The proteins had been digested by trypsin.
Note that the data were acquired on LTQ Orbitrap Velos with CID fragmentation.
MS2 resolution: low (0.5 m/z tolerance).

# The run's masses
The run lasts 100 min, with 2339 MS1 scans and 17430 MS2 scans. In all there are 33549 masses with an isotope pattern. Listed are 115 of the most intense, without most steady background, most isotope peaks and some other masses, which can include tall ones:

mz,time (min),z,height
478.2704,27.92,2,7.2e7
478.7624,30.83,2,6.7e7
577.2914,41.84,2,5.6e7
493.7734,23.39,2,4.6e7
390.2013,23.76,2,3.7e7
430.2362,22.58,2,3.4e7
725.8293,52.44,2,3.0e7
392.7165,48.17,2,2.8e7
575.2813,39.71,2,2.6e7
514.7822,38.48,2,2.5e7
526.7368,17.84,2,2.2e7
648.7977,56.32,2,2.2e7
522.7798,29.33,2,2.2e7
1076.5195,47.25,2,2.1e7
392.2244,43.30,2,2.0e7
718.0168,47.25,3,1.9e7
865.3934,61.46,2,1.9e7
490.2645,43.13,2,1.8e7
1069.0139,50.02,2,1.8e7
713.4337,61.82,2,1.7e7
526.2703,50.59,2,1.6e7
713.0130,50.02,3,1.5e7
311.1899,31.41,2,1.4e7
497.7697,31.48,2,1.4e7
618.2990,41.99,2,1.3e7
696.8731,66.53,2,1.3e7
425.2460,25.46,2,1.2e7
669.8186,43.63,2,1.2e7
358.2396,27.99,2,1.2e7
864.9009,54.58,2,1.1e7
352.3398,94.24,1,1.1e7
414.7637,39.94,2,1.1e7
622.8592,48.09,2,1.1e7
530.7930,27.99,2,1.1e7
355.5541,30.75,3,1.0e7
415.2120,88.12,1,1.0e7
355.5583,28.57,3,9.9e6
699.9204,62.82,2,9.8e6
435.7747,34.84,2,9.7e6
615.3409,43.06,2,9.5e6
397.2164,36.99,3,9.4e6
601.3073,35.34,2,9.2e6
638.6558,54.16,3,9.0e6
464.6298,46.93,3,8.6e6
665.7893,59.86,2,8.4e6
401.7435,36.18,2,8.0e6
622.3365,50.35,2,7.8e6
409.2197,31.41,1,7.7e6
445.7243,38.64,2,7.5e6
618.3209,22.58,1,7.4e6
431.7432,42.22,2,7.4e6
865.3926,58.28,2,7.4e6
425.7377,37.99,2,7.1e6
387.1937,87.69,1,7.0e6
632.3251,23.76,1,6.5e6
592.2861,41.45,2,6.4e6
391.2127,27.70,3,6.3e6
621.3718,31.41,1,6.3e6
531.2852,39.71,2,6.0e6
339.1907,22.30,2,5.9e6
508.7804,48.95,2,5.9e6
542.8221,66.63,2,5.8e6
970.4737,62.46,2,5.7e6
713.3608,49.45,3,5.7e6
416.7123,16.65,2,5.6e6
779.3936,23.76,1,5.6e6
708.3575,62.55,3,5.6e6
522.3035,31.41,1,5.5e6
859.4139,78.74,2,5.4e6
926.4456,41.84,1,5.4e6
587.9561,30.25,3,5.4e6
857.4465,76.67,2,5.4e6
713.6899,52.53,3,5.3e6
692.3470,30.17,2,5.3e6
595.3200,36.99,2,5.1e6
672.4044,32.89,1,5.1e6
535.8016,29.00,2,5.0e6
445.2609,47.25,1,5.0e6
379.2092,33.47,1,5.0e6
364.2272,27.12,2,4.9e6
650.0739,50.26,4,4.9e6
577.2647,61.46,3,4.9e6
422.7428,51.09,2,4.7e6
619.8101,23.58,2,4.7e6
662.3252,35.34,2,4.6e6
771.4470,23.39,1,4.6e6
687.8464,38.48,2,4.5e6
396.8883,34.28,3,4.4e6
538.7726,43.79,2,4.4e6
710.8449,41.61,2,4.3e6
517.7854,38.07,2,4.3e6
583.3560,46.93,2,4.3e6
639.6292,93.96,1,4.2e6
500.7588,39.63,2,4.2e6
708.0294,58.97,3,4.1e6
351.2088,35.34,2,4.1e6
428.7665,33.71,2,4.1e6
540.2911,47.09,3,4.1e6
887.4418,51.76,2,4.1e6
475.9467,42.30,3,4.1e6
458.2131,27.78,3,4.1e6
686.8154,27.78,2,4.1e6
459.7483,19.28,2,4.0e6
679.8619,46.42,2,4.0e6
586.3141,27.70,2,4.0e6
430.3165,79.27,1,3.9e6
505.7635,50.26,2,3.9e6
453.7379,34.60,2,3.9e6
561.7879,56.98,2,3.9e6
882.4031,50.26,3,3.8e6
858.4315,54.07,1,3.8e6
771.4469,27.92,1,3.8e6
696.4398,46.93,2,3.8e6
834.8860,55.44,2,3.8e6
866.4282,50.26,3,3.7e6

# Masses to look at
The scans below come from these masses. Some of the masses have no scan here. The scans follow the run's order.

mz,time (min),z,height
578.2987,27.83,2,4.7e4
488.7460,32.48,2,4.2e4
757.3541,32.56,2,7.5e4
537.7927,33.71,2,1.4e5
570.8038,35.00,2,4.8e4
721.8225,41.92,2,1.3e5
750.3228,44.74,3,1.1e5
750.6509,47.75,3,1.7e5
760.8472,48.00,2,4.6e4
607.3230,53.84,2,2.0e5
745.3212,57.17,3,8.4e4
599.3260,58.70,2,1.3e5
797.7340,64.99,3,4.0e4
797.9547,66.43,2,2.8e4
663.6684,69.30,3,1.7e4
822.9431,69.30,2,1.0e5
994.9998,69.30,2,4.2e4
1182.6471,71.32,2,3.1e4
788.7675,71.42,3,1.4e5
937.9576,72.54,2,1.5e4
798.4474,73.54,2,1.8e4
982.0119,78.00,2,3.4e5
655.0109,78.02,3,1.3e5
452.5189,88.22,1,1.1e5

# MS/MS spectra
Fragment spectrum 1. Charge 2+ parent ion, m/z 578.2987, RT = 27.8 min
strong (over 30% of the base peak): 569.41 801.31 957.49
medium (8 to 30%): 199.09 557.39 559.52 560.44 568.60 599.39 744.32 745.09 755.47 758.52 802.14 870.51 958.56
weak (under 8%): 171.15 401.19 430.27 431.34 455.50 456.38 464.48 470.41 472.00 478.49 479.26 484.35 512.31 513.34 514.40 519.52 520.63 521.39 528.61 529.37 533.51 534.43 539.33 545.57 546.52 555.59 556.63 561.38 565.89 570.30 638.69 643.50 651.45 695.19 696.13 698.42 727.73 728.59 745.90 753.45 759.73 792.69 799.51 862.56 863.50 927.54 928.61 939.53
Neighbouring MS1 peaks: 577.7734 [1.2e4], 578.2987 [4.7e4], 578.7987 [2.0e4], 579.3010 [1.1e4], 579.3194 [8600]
Interpretation: VVSDGVSTTYK
Probability correct: 0.99
Matched peaks: a2 = 171.15, b2 = 199.09, b4 = 401.19, a5 = 430.27, y9(2+) = 479.26, y4 = 512.31, y4 iso1 = 513.34, b6-H2O = 539.33, b6 = 557.39, prec-H2O(2+) = 569.41, y5 = 599.39, y6 = 698.42, y7 = 755.47, y8 = 870.51, y9-H2O = 939.53, y9 = 957.49, y9 iso1 = 958.56

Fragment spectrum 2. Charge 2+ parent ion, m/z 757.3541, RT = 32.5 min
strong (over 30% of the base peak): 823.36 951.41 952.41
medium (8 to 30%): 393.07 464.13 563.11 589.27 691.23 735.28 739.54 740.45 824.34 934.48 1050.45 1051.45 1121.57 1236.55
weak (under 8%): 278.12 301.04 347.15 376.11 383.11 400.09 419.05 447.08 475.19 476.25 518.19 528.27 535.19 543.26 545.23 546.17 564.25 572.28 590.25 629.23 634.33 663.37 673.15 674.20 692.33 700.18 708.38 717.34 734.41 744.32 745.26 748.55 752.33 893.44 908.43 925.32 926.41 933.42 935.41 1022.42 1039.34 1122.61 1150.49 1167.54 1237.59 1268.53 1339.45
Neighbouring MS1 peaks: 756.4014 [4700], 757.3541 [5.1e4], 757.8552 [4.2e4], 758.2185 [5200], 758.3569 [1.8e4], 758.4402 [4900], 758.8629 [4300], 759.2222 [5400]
Interpretation: YNDAVQAYNQTAR
Probability correct: 0.99
Matched peaks: b2 = 278.12, y3 = 347.15, b3-NH3 = 376.11, b3 = 393.07, b4-NH3 = 447.08, b4 = 464.13, y4 = 475.19, a5 = 535.19, b5-H2O = 545.23, b5-NH3 = 546.17, b5 = 563.11, b5 iso1 = 564.25, y5-NH3 = 572.28, y5 = 589.27, y5 iso1 = 590.25, b6-H2O = 673.15, b6-NH3 = 674.20, b6 = 691.23, b6 iso1 = 692.33, y6-NH3 = 735.28, b7-H2O = 744.32, b7-NH3 = 745.26, y6 = 752.33, y7 = 823.36, y7 iso1 = 824.34, b8-NH3 = 908.43, b8 = 925.32, b8 iso1 = 926.41, y8-H2O = 933.42, y8-NH3 = 934.48, y8-NH3 iso1 = 935.41, y8 = 951.41, y8 iso1 = 952.41, b9-NH3 = 1022.42, b9 = 1039.34, y9 = 1050.45, y9 iso1 = 1051.45, y10 = 1121.57, y10 iso1 = 1122.61, b10-NH3 = 1150.49, b10 = 1167.54, y11 = 1236.55, y11 iso1 = 1237.59, b11 = 1268.53, b12 = 1339.45

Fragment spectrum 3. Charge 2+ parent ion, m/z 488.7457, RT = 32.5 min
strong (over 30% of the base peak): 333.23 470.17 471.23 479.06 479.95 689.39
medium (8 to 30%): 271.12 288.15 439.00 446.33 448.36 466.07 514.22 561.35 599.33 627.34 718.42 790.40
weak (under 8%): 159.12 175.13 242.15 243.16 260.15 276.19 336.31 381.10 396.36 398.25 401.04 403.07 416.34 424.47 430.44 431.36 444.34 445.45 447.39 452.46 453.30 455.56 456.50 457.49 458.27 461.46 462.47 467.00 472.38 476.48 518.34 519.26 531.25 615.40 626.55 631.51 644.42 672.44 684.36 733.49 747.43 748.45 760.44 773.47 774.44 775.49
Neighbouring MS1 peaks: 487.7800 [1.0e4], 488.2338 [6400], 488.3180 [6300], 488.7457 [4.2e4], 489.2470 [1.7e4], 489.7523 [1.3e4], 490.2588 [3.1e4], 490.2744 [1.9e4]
Interpretation: WTQDLGTR
Probability correct: 0.98
Matched peaks: y1 = 175.13, a2 = 260.15, b2-NH3 = 271.12, y2 = 276.19, b2 = 288.15, y3 = 333.23, b3-H2O = 398.25, b3 = 416.34, y4 = 446.33, prec-H2O(2+) = 479.95, b4-NH3 = 514.22, b4 = 531.25, y5 = 561.35, b5-NH3 = 627.34, b5 = 644.42, b6-NH3 = 684.36, y6 = 689.39, a7 = 774.44, y7 = 790.40

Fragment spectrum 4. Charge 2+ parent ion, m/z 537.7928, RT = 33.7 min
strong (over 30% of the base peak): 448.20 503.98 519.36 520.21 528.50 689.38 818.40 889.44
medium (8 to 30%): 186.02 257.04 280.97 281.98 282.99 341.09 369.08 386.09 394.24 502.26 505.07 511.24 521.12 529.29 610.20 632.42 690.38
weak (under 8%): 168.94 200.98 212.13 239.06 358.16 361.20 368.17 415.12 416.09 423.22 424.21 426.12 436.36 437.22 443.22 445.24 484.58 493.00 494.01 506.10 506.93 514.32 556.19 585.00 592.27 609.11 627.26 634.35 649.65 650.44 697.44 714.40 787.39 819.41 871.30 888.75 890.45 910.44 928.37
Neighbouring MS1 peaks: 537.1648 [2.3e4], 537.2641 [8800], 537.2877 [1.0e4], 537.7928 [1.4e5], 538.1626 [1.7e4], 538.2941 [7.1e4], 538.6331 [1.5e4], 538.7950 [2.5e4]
Interpretation: ANAEGLASTLK
Probability correct: 0.99
Matched peaks: b2-NH3 = 168.94, b2 = 186.02, b3-H2O = 239.06, b3 = 257.04, a4 = 358.16, y3 = 361.20, b4-H2O = 368.17, b4-NH3 = 369.08, b4 = 386.09, a5 = 415.12, b5-NH3 = 426.12, b5 = 443.22, y9(2+) = 445.24, y4 = 448.20, y5-NH3 or y10(2+) = 502.26, y5 = 519.36, prec-H2O(2+) = 528.50, b6 = 556.19, b7-NH3 = 610.20, b7 = 627.26, y6 = 632.42, y7 = 689.38, y7 iso1 = 690.38, b8 = 714.40, a9 = 787.39, y8 = 818.40, y8 iso1 = 819.41, y9 = 889.44, y9 iso1 = 890.45, b10-H2O = 910.44, b10 = 928.37

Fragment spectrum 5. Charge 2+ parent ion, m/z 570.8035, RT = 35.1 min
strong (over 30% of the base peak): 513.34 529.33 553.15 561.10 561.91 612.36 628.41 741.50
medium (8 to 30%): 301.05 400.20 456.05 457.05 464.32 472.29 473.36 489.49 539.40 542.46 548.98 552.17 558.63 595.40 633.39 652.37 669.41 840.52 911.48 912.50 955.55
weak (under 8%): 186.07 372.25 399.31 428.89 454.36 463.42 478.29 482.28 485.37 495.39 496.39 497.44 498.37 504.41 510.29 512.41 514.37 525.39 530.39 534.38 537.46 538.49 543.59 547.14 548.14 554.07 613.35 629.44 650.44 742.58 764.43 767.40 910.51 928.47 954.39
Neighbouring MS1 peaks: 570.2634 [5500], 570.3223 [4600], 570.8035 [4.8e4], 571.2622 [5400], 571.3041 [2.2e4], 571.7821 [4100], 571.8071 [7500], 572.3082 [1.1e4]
Interpretation: NADVIVGPEAR
Probability correct: 0.99
Matched peaks: b2 = 186.07, b3 = 301.05, a4 = 372.25, b4 = 400.20, y4-H2O = 454.36, y4 = 472.29, y9(2+) = 478.29, b5-H2O = 495.39, b5 = 513.34, b5 iso1 = 514.37, y5 = 529.33, y5 iso1 = 530.39, b6-NH3 = 595.40, b6 = 612.36, b6 iso1 = 613.35, y6 = 628.41, y6 iso1 = 629.44, b7-NH3 = 652.37, b7 = 669.41, y7 = 741.50, y7 iso1 = 742.58, y8 = 840.52, y9 = 955.55

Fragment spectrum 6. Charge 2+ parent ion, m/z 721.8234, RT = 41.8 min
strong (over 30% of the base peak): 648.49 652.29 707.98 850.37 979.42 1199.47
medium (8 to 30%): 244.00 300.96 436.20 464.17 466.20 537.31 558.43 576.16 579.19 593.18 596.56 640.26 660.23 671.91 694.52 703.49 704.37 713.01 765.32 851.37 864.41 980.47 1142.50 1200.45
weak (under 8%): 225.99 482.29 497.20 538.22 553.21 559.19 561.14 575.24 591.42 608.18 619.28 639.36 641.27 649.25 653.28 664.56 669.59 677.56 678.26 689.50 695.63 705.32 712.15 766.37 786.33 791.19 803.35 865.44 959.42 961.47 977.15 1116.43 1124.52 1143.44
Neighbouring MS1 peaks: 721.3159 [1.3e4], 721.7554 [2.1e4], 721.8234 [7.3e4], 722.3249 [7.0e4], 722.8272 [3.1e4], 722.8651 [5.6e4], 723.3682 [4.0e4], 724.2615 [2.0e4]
Interpretation: NEGYEPISAYDGK
Probability correct: 0.99
Matched peaks: b2-H2O = 225.99, b2 = 244.00, b3 = 300.96, a4 = 436.20, b4 = 464.17, y4 = 482.29, y5 = 553.21, b5-H2O = 575.24, b5-NH3 = 576.16, b5 = 593.18, y6 = 640.26, y6 iso1 = 641.27, prec-H2O(2+) = 713.01, b7-NH3 = 786.33, b7 = 803.35, y8 = 850.37, y8 iso1 = 851.37, y9 = 979.42, y9 iso1 = 980.47, y10 = 1142.50, y10 iso1 = 1143.44, y11 = 1199.47, y11 iso1 = 1200.45

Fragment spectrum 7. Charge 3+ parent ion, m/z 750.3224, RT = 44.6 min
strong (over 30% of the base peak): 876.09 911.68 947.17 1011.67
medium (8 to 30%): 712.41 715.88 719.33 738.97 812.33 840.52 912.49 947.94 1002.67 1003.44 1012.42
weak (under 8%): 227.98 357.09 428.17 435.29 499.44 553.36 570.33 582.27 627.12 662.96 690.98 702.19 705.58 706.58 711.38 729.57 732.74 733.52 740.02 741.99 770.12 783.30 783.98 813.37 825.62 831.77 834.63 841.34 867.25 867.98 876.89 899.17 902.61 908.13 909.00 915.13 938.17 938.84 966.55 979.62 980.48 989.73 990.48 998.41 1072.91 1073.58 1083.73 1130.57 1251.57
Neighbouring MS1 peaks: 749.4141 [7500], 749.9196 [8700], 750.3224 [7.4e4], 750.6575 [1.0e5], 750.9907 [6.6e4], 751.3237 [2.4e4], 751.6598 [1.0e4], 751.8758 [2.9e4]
Interpretation: NLEAAANGEHDEWTEM[Oxidation]YPR
Probability correct: 0.99
Matched peaks: b3 = 357.09, b4 = 428.17, y3 = 435.29, b5 = 499.44, b6 = 570.33, y4 = 582.27, y5 = 711.38, y18(3+) = 712.41, b13(2+) = 719.33, b14(2+) = 770.12, y12(2+) = 783.30, y6 = 812.33, y6 iso1 = 813.37, b15(2+) = 834.63, y13(2+) = 840.52, y14(2+) = 876.09, b16(2+) = 908.13, y15(2+) = 911.68, y16(2+) = 947.17, y7 = 998.41, y17-H2O(2+) = 1002.67, y17(2+) = 1011.67, b12 = 1251.57

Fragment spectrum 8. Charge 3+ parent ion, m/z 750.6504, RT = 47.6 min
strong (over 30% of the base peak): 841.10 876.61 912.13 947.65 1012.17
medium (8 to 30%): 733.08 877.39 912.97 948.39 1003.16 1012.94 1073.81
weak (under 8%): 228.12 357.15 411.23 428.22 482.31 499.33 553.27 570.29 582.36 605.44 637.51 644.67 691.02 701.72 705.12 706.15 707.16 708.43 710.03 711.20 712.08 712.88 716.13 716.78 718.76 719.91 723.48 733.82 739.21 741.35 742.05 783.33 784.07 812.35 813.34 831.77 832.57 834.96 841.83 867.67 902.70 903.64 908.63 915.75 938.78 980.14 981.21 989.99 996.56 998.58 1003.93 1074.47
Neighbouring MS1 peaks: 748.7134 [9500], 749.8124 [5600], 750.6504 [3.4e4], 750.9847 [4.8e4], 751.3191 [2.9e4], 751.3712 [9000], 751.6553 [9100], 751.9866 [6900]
Against scan 7, the neutral mass is about 0.98 Da heavier. The peaks in common include scan 7's y4, y5, y6, y7, y12(2+), y15(2+), y16(2+) and y17(2+).
Interpretation: NLEAAAN[Deamidated]GEHDEWTEM[Oxidation]YPR
Probability correct: 0.75
Close rivals: anything else [0.25]
Matched peaks: b3 = 357.15, b4 = 428.22, b5 = 499.33, b6 = 570.29, y4 = 582.36, y5 = 711.20, y5 iso1 = 712.08, b13(2+) = 719.91, y12(2+) = 783.33, y6 = 812.35, y6 iso1 = 813.34, b15(2+) = 834.96, y13(2+) = 841.10, y14(2+) = 876.61, b16(2+) = 908.63, y15(2+) = 912.13, y16(2+) = 947.65, b17(2+) = 989.99, y7 = 998.58, y17-H2O(2+) = 1003.16, y17(2+) = 1012.17

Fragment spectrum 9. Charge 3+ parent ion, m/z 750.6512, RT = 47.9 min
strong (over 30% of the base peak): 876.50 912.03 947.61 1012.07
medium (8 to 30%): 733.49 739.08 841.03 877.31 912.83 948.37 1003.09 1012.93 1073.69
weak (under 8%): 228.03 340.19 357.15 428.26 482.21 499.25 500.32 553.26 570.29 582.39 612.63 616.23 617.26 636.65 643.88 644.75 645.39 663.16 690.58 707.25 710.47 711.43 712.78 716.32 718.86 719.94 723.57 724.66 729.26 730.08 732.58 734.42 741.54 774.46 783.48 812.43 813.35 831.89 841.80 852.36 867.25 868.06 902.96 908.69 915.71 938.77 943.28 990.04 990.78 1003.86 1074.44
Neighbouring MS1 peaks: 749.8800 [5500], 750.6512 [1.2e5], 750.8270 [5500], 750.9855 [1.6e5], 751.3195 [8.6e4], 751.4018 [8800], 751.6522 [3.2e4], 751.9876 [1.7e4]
Relative to scan 7, the neutral mass is about 0.99 Da heavier. The peaks in common include that scan's y5, y6, y12(2+), y14(2+), y15(2+), y16(2+), y17(2+) and y18(3+).
Interpretation: NLEAAAN[Deamidated]GEHDEWTEM[Oxidation]YPR
Probability correct: 0.60
Close rivals: anything else [0.40]
Matched peaks: b2 = 228.03, b3 = 357.15, b4 = 428.26, b5 = 499.25, b6 = 570.29, y10(2+) = 690.58, y5 = 711.43, y18(3+) = 712.78, b13(2+) = 719.94, y12(2+) = 783.48, y6 = 812.43, y6 iso1 = 813.35, y13(2+) = 841.03, y14(2+) = 876.50, y15-H2O(2+) = 902.96, y15(2+) = 912.03, y16(2+) = 947.61, y17-H2O(2+) = 1003.09, y17(2+) = 1012.07

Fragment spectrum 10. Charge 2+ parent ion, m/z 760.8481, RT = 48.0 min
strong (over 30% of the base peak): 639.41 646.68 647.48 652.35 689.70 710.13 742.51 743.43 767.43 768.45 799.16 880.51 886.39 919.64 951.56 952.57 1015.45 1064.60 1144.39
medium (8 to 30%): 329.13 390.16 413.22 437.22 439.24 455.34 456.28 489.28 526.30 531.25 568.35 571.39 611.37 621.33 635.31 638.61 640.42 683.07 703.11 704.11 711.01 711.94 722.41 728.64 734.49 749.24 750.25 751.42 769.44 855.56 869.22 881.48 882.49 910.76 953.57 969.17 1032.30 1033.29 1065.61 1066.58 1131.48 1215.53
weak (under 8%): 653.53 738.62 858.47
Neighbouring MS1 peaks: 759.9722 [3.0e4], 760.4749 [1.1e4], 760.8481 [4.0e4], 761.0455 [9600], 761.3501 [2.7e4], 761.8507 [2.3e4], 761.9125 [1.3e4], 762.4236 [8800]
Interpretation: AAYAEESFYVGADK
Probability correct: 0.99
Matched peaks: y4 = 390.16, y5 = 489.28, b6 = 635.31, y6 = 652.35, y6 iso1 = 653.53, y12(2+) = 689.70, b7 = 722.41, y7 = 799.16, b8 = 869.22, y8 = 886.39, y9 = 1015.45, b9 = 1032.30, b9 iso1 = 1033.29, b10 = 1131.48, y10 = 1144.39, y11 = 1215.53

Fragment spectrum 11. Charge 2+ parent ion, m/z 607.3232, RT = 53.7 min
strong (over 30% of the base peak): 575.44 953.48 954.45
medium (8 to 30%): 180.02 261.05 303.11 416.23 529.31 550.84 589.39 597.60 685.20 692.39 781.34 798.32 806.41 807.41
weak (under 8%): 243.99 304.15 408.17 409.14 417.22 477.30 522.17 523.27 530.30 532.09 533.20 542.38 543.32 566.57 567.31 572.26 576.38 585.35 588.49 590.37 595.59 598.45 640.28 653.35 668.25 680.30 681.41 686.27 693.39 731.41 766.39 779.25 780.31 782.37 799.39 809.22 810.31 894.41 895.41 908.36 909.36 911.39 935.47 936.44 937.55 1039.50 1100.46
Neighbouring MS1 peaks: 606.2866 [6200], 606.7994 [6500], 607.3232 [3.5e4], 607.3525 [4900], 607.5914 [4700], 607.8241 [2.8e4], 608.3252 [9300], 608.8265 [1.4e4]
Interpretation: IM[Oxidation]FNYIIQR
Probability correct: 0.99
Matched peaks: b2 = 261.05, y2 = 303.11, b3 = 408.17, y3 = 416.23, y3 iso1 = 417.22, y7(2+) = 477.30, b4 = 522.17, b4 iso1 = 523.27, y4 = 529.31, y4 iso1 = 530.30, y8(2+) = 550.84, b5-NH3 = 668.25, b5 = 685.20, b5 iso1 = 686.27, y5 = 692.39, y5 iso1 = 693.39, b6-NH3 = 781.34, b6-NH3 iso1 = 782.37, b6 = 798.32, b6 iso1 = 799.39, y6 = 806.41, y6 iso1 = 807.41, b7-NH3 = 894.41, b7 = 911.39, y7-H2O = 935.47, y7-NH3 = 936.44, y7-NH3 iso1 = 937.55, y7 = 953.48, y7 iso1 = 954.45, b8 = 1039.50, y8 = 1100.46

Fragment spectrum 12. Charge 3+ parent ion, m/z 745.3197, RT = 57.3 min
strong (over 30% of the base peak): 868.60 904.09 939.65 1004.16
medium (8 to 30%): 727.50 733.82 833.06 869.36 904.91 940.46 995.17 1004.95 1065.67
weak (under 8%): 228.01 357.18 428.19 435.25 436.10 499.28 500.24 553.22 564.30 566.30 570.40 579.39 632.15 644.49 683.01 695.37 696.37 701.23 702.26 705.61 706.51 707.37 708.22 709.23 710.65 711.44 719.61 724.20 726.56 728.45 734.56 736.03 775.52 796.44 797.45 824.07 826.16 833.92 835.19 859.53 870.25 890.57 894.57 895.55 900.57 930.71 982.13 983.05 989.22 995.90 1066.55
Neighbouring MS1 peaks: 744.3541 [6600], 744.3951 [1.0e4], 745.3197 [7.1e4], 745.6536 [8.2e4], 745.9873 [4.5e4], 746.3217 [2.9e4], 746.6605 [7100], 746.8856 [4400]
Compared with scan 7, this peptide measures about 15.01 Da lighter. Shared peaks include scan 7's b3, b4 and b5. Shifted by that mass, divided by the ion's charge: that scan's b16(2+) to 900.57, y12(2+) to 775.52, y13(2+) to 833.06, y14(2+) to 868.60, y15(2+) to 904.09.
Interpretation: NLEAAAN[Deamidated]GEHDEWTEMYPR
Probability correct: 0.50
Close rivals: anything else [0.50]
Matched peaks: b2 = 228.01, b3 = 357.18, b4 = 428.19, b5 = 499.28, y4 = 566.30, y5 = 695.37, y12(2+) = 775.52, y6 = 796.44, y6 iso1 = 797.45, y13(2+) = 833.06, y14(2+) = 868.60, b16(2+) = 900.57, y15(2+) = 904.09, y16(2+) = 939.65, b17(2+) = 982.13, y17-H2O(2+) = 995.17, y17(2+) = 1004.16

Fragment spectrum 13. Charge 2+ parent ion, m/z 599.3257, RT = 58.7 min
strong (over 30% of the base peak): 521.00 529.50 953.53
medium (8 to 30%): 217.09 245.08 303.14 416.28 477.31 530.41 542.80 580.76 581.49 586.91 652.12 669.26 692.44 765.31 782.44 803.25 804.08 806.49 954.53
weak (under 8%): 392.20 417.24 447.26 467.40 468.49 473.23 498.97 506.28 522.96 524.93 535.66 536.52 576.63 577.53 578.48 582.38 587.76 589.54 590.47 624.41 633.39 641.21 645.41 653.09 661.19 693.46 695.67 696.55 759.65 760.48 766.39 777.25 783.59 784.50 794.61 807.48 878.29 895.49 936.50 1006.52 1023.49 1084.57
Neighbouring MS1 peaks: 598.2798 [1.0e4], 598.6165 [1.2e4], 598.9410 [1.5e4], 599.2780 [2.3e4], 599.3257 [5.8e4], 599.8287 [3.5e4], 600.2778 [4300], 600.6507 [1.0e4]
Relative to scan 11, the neutral mass is about 16.00 Da lighter. Recurring here: that scan's y2, y3, y4, y5, y6, y7 and y7(2+). Moved by the same mass: that scan's b2 to 245.08, b3 to 392.20, b4 to 506.28, b5 to 669.26, b6 to 782.44.
Interpretation: IMFNYIIQR
Probability correct: 0.99
Matched peaks: a2 = 217.09, b2 = 245.08, y2 = 303.14, b3 = 392.20, y3 = 416.28, y3 iso1 = 417.24, y7(2+) = 477.31, b4 = 506.28, y4 = 529.50, y4 iso1 = 530.41, y8(2+) = 542.80, prec-H2O(2+) = 590.47, b5 = 669.26, y5 = 692.44, y5 iso1 = 693.46, b6-NH3 = 765.31, b6-NH3 iso1 = 766.39, b6 = 782.44, b6 iso1 = 783.59, y6 = 806.49, y6 iso1 = 807.48, b7 = 895.49, y7-NH3 = 936.50, y7 = 953.53, y7 iso1 = 954.53, b8-NH3 = 1006.52, b8 = 1023.49, y8 = 1084.57

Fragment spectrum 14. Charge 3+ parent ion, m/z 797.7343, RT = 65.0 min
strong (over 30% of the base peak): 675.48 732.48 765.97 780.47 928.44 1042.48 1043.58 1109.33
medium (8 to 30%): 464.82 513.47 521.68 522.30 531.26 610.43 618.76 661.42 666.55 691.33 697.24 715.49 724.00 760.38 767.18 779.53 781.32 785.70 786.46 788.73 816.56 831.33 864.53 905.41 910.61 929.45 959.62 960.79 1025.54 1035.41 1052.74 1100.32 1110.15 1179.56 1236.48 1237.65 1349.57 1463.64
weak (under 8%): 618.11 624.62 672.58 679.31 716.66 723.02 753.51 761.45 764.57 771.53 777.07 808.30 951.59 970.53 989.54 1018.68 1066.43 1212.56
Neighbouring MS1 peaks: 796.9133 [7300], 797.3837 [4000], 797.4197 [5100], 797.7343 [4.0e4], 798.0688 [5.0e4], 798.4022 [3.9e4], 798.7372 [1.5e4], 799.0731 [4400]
Interpretation: DIEHAINASDLGINPANDGSVIR
Probability correct: 0.99
Matched peaks: y9(2+) = 464.82, y5 = 531.26, b12(2+) = 618.76, b13(2+) = 675.48, b6 = 679.31, b14(2+) = 732.48, y7 = 760.38, y7 iso1 = 761.45, y15(2+) = 764.57, b16(2+) = 816.56, y8 = 831.33, b17-H2O(2+) or b8 = 864.53, y9 = 928.44, y9 iso1 = 929.45, b19(2+) = 959.62, y10-NH3 = 1025.54, y10 = 1042.48, y10 iso1 = 1043.58, b21(2+) = 1052.74, b10 = 1066.43, b22(2+) = 1109.33, b11 = 1179.56, y12 = 1212.56, b12 = 1236.48, b12 iso1 = 1237.65, b13 = 1349.57, b14 = 1463.64

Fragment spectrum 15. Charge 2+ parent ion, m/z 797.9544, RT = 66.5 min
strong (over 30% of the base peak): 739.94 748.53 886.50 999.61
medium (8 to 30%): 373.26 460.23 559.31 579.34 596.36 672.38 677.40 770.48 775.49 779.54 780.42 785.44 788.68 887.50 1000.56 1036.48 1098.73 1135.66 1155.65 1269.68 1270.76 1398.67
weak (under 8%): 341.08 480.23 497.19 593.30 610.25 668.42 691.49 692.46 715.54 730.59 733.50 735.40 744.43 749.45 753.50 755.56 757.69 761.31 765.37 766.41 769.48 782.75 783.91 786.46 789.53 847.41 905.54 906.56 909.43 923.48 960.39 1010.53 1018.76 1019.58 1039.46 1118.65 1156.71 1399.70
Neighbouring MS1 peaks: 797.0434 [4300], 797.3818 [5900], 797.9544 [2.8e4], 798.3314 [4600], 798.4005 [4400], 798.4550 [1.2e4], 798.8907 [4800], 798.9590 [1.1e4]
Interpretation: VPENGVLTILVSPEK
Probability correct: 0.99
Matched peaks: y3 = 373.26, y4 = 460.23, b5-NH3 = 480.23, b5 = 497.19, y5 = 559.31, b6-NH3 = 579.34, b6 = 596.36, y6 = 672.38, b7-NH3 = 692.46, y14(2+) = 748.53, y7 = 785.44, y7 iso1 = 786.46, y8 = 886.50, y8 iso1 = 887.50, b9-H2O = 905.54, b9 = 923.48, y9 = 999.61, y9 iso1 = 1000.56, b10-NH3 = 1019.58, b10 = 1036.48, y10 = 1098.73, b11-NH3 = 1118.65, b11 = 1135.66, y11 = 1155.65, y11 iso1 = 1156.71, y12 = 1269.68, y12 iso1 = 1270.76, y13 = 1398.67, y13 iso1 = 1399.70

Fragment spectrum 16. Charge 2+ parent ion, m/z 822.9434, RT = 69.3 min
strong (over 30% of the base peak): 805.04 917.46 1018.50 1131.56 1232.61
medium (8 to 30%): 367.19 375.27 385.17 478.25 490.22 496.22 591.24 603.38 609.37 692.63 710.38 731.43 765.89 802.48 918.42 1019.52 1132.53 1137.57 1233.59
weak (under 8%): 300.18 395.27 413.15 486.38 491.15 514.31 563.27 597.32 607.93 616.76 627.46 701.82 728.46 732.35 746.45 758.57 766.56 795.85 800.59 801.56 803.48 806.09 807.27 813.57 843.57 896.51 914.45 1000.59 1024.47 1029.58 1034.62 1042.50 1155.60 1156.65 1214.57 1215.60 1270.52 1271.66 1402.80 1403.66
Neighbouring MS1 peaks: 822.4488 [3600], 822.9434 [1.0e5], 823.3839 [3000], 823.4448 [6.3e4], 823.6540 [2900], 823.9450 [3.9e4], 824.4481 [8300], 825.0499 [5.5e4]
Interpretation: ELGITLTDAQLDSLR
Probability correct: 0.99
Matched peaks: b3 = 300.18, y3 = 375.27, a4 = 385.17, b4-H2O = 395.27, b4 = 413.15, a5 = 486.38, y4 = 490.22, y4 iso1 = 491.15, b5-H2O = 496.22, b5 = 514.31, y5 = 603.38, b6-H2O = 609.37, b6 = 627.46, b7-H2O = 710.38, b7 = 728.46, y6 = 731.43, y6 iso1 = 732.35, y14(2+) = 758.57, y7 = 802.48, y7 iso1 = 803.48, b8 = 843.57, b9-H2O = 896.51, b9 = 914.45, y8 = 917.46, y8 iso1 = 918.42, y9-H2O = 1000.59, y9 = 1018.50, y9 iso1 = 1019.52, b10-H2O = 1024.47, b10 = 1042.50, y10 = 1131.56, y10 iso1 = 1132.53, b11-H2O = 1137.57, b11 = 1155.60, b11 iso1 = 1156.65, y11-H2O = 1214.57, y11 = 1232.61, y11 iso1 = 1233.59, b12 = 1270.52, b12 iso1 = 1271.66, y13 = 1402.80, y13 iso1 = 1403.66

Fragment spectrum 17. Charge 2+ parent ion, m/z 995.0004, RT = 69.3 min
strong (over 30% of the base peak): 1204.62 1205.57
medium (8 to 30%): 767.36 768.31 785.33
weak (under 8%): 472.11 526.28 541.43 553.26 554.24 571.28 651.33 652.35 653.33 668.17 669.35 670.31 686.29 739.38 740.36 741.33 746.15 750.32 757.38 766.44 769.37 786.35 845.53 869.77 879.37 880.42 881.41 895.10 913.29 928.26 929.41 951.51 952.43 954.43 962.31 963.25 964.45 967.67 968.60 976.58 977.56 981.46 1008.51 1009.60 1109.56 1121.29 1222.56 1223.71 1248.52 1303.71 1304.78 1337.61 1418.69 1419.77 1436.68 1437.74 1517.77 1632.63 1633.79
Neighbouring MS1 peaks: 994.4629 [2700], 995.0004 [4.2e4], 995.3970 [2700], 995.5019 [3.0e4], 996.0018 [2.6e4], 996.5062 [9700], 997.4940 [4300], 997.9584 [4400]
Interpretation: NLEDVDVPVGAIDVSQYR
Probability correct: 0.99
Matched peaks: b4 = 472.11, b5 = 571.28, y5 = 652.35, y5 iso1 = 653.33, b6-H2O = 668.17, b6 = 686.29, y6-NH3 = 750.32, a7 = 757.38, y6 or b7-H2O = 767.36, b7 = 785.33, b7 iso1 = 786.35, y7 = 880.42, y8 = 951.51, y8 iso1 = 952.43, b9-NH3 = 964.45, b9 = 981.46, y9 = 1008.51, y9 iso1 = 1009.60, b11 = 1109.56, y11 = 1204.62, y11 iso1 = 1205.57, b12 = 1222.56, b12 iso1 = 1223.71, y12 = 1303.71, y12 iso1 = 1304.78, b13 = 1337.61, b14 = 1436.68, b14 iso1 = 1437.74

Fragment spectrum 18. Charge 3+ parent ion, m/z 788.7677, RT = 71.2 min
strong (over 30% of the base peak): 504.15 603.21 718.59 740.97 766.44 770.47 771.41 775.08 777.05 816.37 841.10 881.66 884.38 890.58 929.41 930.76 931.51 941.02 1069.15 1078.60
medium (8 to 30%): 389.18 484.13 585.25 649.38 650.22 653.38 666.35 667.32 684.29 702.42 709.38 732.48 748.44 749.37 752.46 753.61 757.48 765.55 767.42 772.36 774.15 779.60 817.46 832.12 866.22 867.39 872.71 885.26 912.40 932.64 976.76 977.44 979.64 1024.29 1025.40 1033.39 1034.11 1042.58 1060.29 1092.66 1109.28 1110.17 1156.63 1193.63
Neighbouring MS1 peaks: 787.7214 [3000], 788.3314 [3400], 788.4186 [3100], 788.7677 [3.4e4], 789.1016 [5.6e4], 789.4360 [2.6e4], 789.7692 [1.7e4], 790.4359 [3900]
Interpretation: NLANATVVTPAGVNILNVVDNQK
Probability correct: 0.99
Matched peaks: y3 = 389.18, b5 = 484.13, y4 = 504.15, b6 = 585.25, y5 = 603.21, b7 = 684.29, y6 = 702.42, b15-H2O(2+) = 709.38, b15(2+) = 718.59, y14(2+) = 740.97, b16(2+) = 775.08, y7 = 816.37, y7 iso1 = 817.46, b17(2+) or y16-H2O(2+) = 832.12, y16(2+) = 841.10, b9-NH3 = 867.39, b18(2+) = 881.66, b9 = 884.38, b9 iso1 = 885.26, y17(2+) = 890.58, y8-NH3 = 912.40, y8 = 929.41, b19(2+) = 930.76, y18(2+) = 941.02, y19(2+) = 976.76, b20-H2O(2+) = 979.64, y20(2+) = 1033.39, y9 = 1042.58, y21(2+) = 1069.15, y10 = 1156.63

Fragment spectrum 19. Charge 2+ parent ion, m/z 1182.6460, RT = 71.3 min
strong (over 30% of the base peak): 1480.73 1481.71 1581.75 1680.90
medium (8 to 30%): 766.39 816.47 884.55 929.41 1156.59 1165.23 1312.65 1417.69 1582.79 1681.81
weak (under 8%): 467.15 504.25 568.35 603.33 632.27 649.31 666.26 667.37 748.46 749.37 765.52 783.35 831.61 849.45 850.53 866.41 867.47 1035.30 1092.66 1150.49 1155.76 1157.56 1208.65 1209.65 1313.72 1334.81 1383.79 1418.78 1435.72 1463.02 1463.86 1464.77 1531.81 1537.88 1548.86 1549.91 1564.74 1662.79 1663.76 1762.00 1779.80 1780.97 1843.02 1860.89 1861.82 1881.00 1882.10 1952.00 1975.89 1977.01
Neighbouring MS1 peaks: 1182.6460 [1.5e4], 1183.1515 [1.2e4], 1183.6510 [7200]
The same neutral mass as scan 18, at another charge and at about the same time. Shared peaks include scan 18's b9, y4, y5, y7, y8 and y10.
Interpretation: NLANATVVTPAGVNILNVVDNQK
Probability correct: 0.99
Matched peaks: b5-NH3 = 467.15, y4 = 504.25, b6-NH3 = 568.35, y5 = 603.33, b7-H2O = 666.26, b8-H2O = 765.52, b8-NH3 = 766.39, b8 = 783.35, y7 = 816.47, b9-H2O = 866.41, b9 = 884.55, y8 = 929.41, b12-NH3 = 1092.66, y10 = 1156.59, y10 iso1 = 1157.56, b13 = 1208.65, b13 iso1 = 1209.65, y12 = 1312.65, y12 iso1 = 1313.72, y13 = 1383.79, b15-H2O = 1417.69, b15 = 1435.72, y14 = 1480.73, y14 iso1 = 1481.71, b16-NH3 = 1531.81, b16 = 1548.86, b16 iso1 = 1549.91, y15-NH3 = 1564.74, y15 = 1581.75, y15 iso1 = 1582.79, y16 = 1680.90, y16 iso1 = 1681.81, y17 = 1779.80, y17 iso1 = 1780.97, b19-H2O = 1843.02, b19 = 1860.89, b19 iso1 = 1861.82, y18 = 1881.00, y18 iso1 = 1882.10, y19 = 1952.00, b20 = 1975.89, b20 iso1 = 1977.01

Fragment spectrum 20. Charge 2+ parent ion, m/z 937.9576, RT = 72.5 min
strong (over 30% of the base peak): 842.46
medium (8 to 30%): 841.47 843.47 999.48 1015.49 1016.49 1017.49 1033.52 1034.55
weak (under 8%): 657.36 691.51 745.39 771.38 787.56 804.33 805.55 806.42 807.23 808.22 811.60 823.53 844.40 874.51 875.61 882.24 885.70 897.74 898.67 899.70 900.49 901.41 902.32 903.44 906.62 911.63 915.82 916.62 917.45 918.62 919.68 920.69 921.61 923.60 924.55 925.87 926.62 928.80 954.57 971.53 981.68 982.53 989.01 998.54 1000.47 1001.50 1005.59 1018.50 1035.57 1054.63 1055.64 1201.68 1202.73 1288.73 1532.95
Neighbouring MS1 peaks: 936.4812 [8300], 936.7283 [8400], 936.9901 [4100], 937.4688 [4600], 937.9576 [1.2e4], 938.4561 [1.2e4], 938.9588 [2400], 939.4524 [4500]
Interpretation: NNNPFSFLVPPQESQ[Deamidated]R
Probability correct: 0.45
Close rivals: NNNPFSFLVPPQ[Deamidated]ESQR [0.40]; anything else [0.15]
Matched peaks, assuming the first: b7-NH3 = 804.33, y7 = 842.46, y7 iso1 = 843.47, b8-H2O = 916.62, b8-NH3 = 917.45, b9-H2O = 1015.49, b9-NH3 = 1016.49, b9-NH3 iso1 = 1017.49, b9 = 1033.52, b9 iso1 = 1034.55, y9 = 1054.63, y9 iso1 = 1055.64, y10 = 1201.68, y10 iso1 = 1202.73

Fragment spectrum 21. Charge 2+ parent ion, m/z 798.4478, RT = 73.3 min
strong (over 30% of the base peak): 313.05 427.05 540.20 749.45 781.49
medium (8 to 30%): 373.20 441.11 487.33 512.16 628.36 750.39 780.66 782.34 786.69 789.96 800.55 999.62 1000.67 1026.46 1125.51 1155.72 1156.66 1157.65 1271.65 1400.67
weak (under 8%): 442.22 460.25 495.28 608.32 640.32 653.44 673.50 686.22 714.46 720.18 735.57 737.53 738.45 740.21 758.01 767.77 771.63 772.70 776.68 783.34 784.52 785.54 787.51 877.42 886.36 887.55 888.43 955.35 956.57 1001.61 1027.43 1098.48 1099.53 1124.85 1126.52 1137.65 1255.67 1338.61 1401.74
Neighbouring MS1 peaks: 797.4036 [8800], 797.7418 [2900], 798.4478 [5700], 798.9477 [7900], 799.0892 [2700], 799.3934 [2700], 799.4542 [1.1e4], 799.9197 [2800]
Interpretation: VPEN[Deamidated]GVLTILVSPEK
Probability correct: 0.40
Close rivals: anything else [0.60]
Matched peaks: y3 = 373.20, b4 = 441.11, y4 = 460.25, y7 = 785.54, y9 = 999.62, y11-H2O = 1137.65, y11 = 1155.72

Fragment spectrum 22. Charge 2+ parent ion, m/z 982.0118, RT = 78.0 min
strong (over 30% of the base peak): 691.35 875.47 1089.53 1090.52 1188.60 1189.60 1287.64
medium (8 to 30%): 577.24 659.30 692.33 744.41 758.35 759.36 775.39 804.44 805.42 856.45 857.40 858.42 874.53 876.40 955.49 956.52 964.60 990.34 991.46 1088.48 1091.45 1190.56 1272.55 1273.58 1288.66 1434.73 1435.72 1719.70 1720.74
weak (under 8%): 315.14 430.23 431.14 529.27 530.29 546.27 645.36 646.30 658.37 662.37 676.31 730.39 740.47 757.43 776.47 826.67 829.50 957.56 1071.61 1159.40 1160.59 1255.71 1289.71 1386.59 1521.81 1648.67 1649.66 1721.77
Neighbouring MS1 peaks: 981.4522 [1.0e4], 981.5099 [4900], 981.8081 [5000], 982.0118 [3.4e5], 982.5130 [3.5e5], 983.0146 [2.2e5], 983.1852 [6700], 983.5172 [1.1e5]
Interpretation: VLDNSFVVVDALNFDAPK
Probability correct: 0.99
Matched peaks: y3 = 315.14, y4 = 430.23, b5 = 529.27, y5 = 577.24, b6-H2O = 658.37, b6-NH3 = 659.30, b6 = 676.31, y6 = 691.35, y6 iso1 = 692.33, b7-H2O = 757.43, b7-NH3 = 758.35, b7-NH3 iso1 = 759.36, b7 = 775.39, b7 iso1 = 776.47, y7 = 804.44, y7 iso1 = 805.42, b8-H2O = 856.45, b8-NH3 or y8-H2O = 857.40, b8 = 874.53, y8 = 875.47, y8 iso1 = 876.40, b9-H2O = 955.49, b9-NH3 = 956.52, b9-NH3 iso1 = 957.56, y9 = 990.34, y9 iso1 = 991.46, b10 = 1088.48, y10 = 1089.53, y10 iso1 = 1090.52, y11 = 1188.60, y11 iso1 = 1189.60, b12-NH3 = 1255.71, b12 = 1272.55, b12 iso1 = 1273.58, y12 = 1287.64, y12 iso1 = 1288.66, b13 = 1386.59, y13 = 1434.73, y13 iso1 = 1435.72, y14 = 1521.81, b15 = 1648.67, b15 iso1 = 1649.66, b16 = 1719.70, b16 iso1 = 1720.74

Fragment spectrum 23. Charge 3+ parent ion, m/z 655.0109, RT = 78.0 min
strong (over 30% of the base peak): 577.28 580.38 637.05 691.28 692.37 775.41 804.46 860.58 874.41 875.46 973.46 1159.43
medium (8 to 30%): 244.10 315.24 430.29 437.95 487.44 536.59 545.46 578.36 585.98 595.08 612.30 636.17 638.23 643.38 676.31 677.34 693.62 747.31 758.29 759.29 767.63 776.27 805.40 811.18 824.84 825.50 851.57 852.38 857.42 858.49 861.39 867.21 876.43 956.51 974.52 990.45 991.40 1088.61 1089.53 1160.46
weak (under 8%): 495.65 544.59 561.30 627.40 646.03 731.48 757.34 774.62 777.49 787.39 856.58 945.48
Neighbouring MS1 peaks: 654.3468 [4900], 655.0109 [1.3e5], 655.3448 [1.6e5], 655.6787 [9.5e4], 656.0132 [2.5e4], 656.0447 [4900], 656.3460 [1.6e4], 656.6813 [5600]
Same neutral mass as scan 22, at another charge and at about the same time. Recurring here: that scan's y3, y4, y5, y6, y7, y8, y9 and y10.
Interpretation: VLDNSFVVVDALNFDAPK
Probability correct: 0.99
Matched peaks: y2 = 244.10, y3 = 315.24, y4 = 430.29, b9(2+) = 487.44, y9(2+) = 495.65, y10(2+) = 545.46, y5 = 577.28, y5 iso1 = 578.36, b11(2+) = 580.38, y11(2+) = 595.08, b12(2+) = 637.05, b6 = 676.31, b6 iso1 = 677.34, y6 = 691.28, y6 iso1 = 692.37, b7-H2O = 757.34, b7-NH3 or b14-H2O(2+) = 758.29, b14(2+) = 767.63, b7 = 775.41, b7 iso1 = 776.27, y7-NH3 = 787.39, y7 = 804.46, y7 iso1 = 805.40, b15(2+) = 824.84, b16-H2O(2+) = 851.57, b8-NH3 or y8-H2O = 857.42, b16(2+) = 860.58, b8 = 874.41, y8 = 875.46, y8 iso1 = 876.43, a9 = 945.48, b9-NH3 = 956.51, b9 = 973.46, b9 iso1 = 974.52, y9 = 990.45, y9 iso1 = 991.40, b10 = 1088.61, y10 = 1089.53, b11 = 1159.43, b11 iso1 = 1160.46

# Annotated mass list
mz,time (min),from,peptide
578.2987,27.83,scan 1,VVSDGVSTTYK
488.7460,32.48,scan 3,WTQDLGTR
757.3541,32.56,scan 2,YNDAVQAYNQTAR
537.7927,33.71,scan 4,ANAEGLASTLK
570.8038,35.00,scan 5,NADVIVGPEAR
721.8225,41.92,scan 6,NEGYEPISAYDGK
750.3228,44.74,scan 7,NLEAAANGEHDEWTEM[Oxidation]YPR
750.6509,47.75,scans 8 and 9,NLEAAAN[Deamidated]GEHDEWTEM[Oxidation]YPR (uncertain)
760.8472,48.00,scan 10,AAYAEESFYVGADK
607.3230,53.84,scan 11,IM[Oxidation]FNYIIQR
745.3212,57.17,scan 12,NLEAAAN[Deamidated]GEHDEWTEMYPR (uncertain)
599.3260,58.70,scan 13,IMFNYIIQR
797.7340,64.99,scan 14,DIEHAINASDLGINPANDGSVIR
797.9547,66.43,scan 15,VPENGVLTILVSPEK
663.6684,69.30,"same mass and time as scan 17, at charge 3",NLEDVDVPVGAIDVSQYR
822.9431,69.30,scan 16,ELGITLTDAQLDSLR
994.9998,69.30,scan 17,NLEDVDVPVGAIDVSQYR
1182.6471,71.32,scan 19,NLANATVVTPAGVNILNVVDNQK
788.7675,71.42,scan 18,NLANATVVTPAGVNILNVVDNQK
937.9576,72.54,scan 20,NNNPFSFLVPPQESQ[Deamidated]R (site uncertain)
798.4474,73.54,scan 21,VPEN[Deamidated]GVLTILVSPEK (only a guess)
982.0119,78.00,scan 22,VLDNSFVVVDALNFDAPK
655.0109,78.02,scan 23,VLDNSFVVVDALNFDAPK
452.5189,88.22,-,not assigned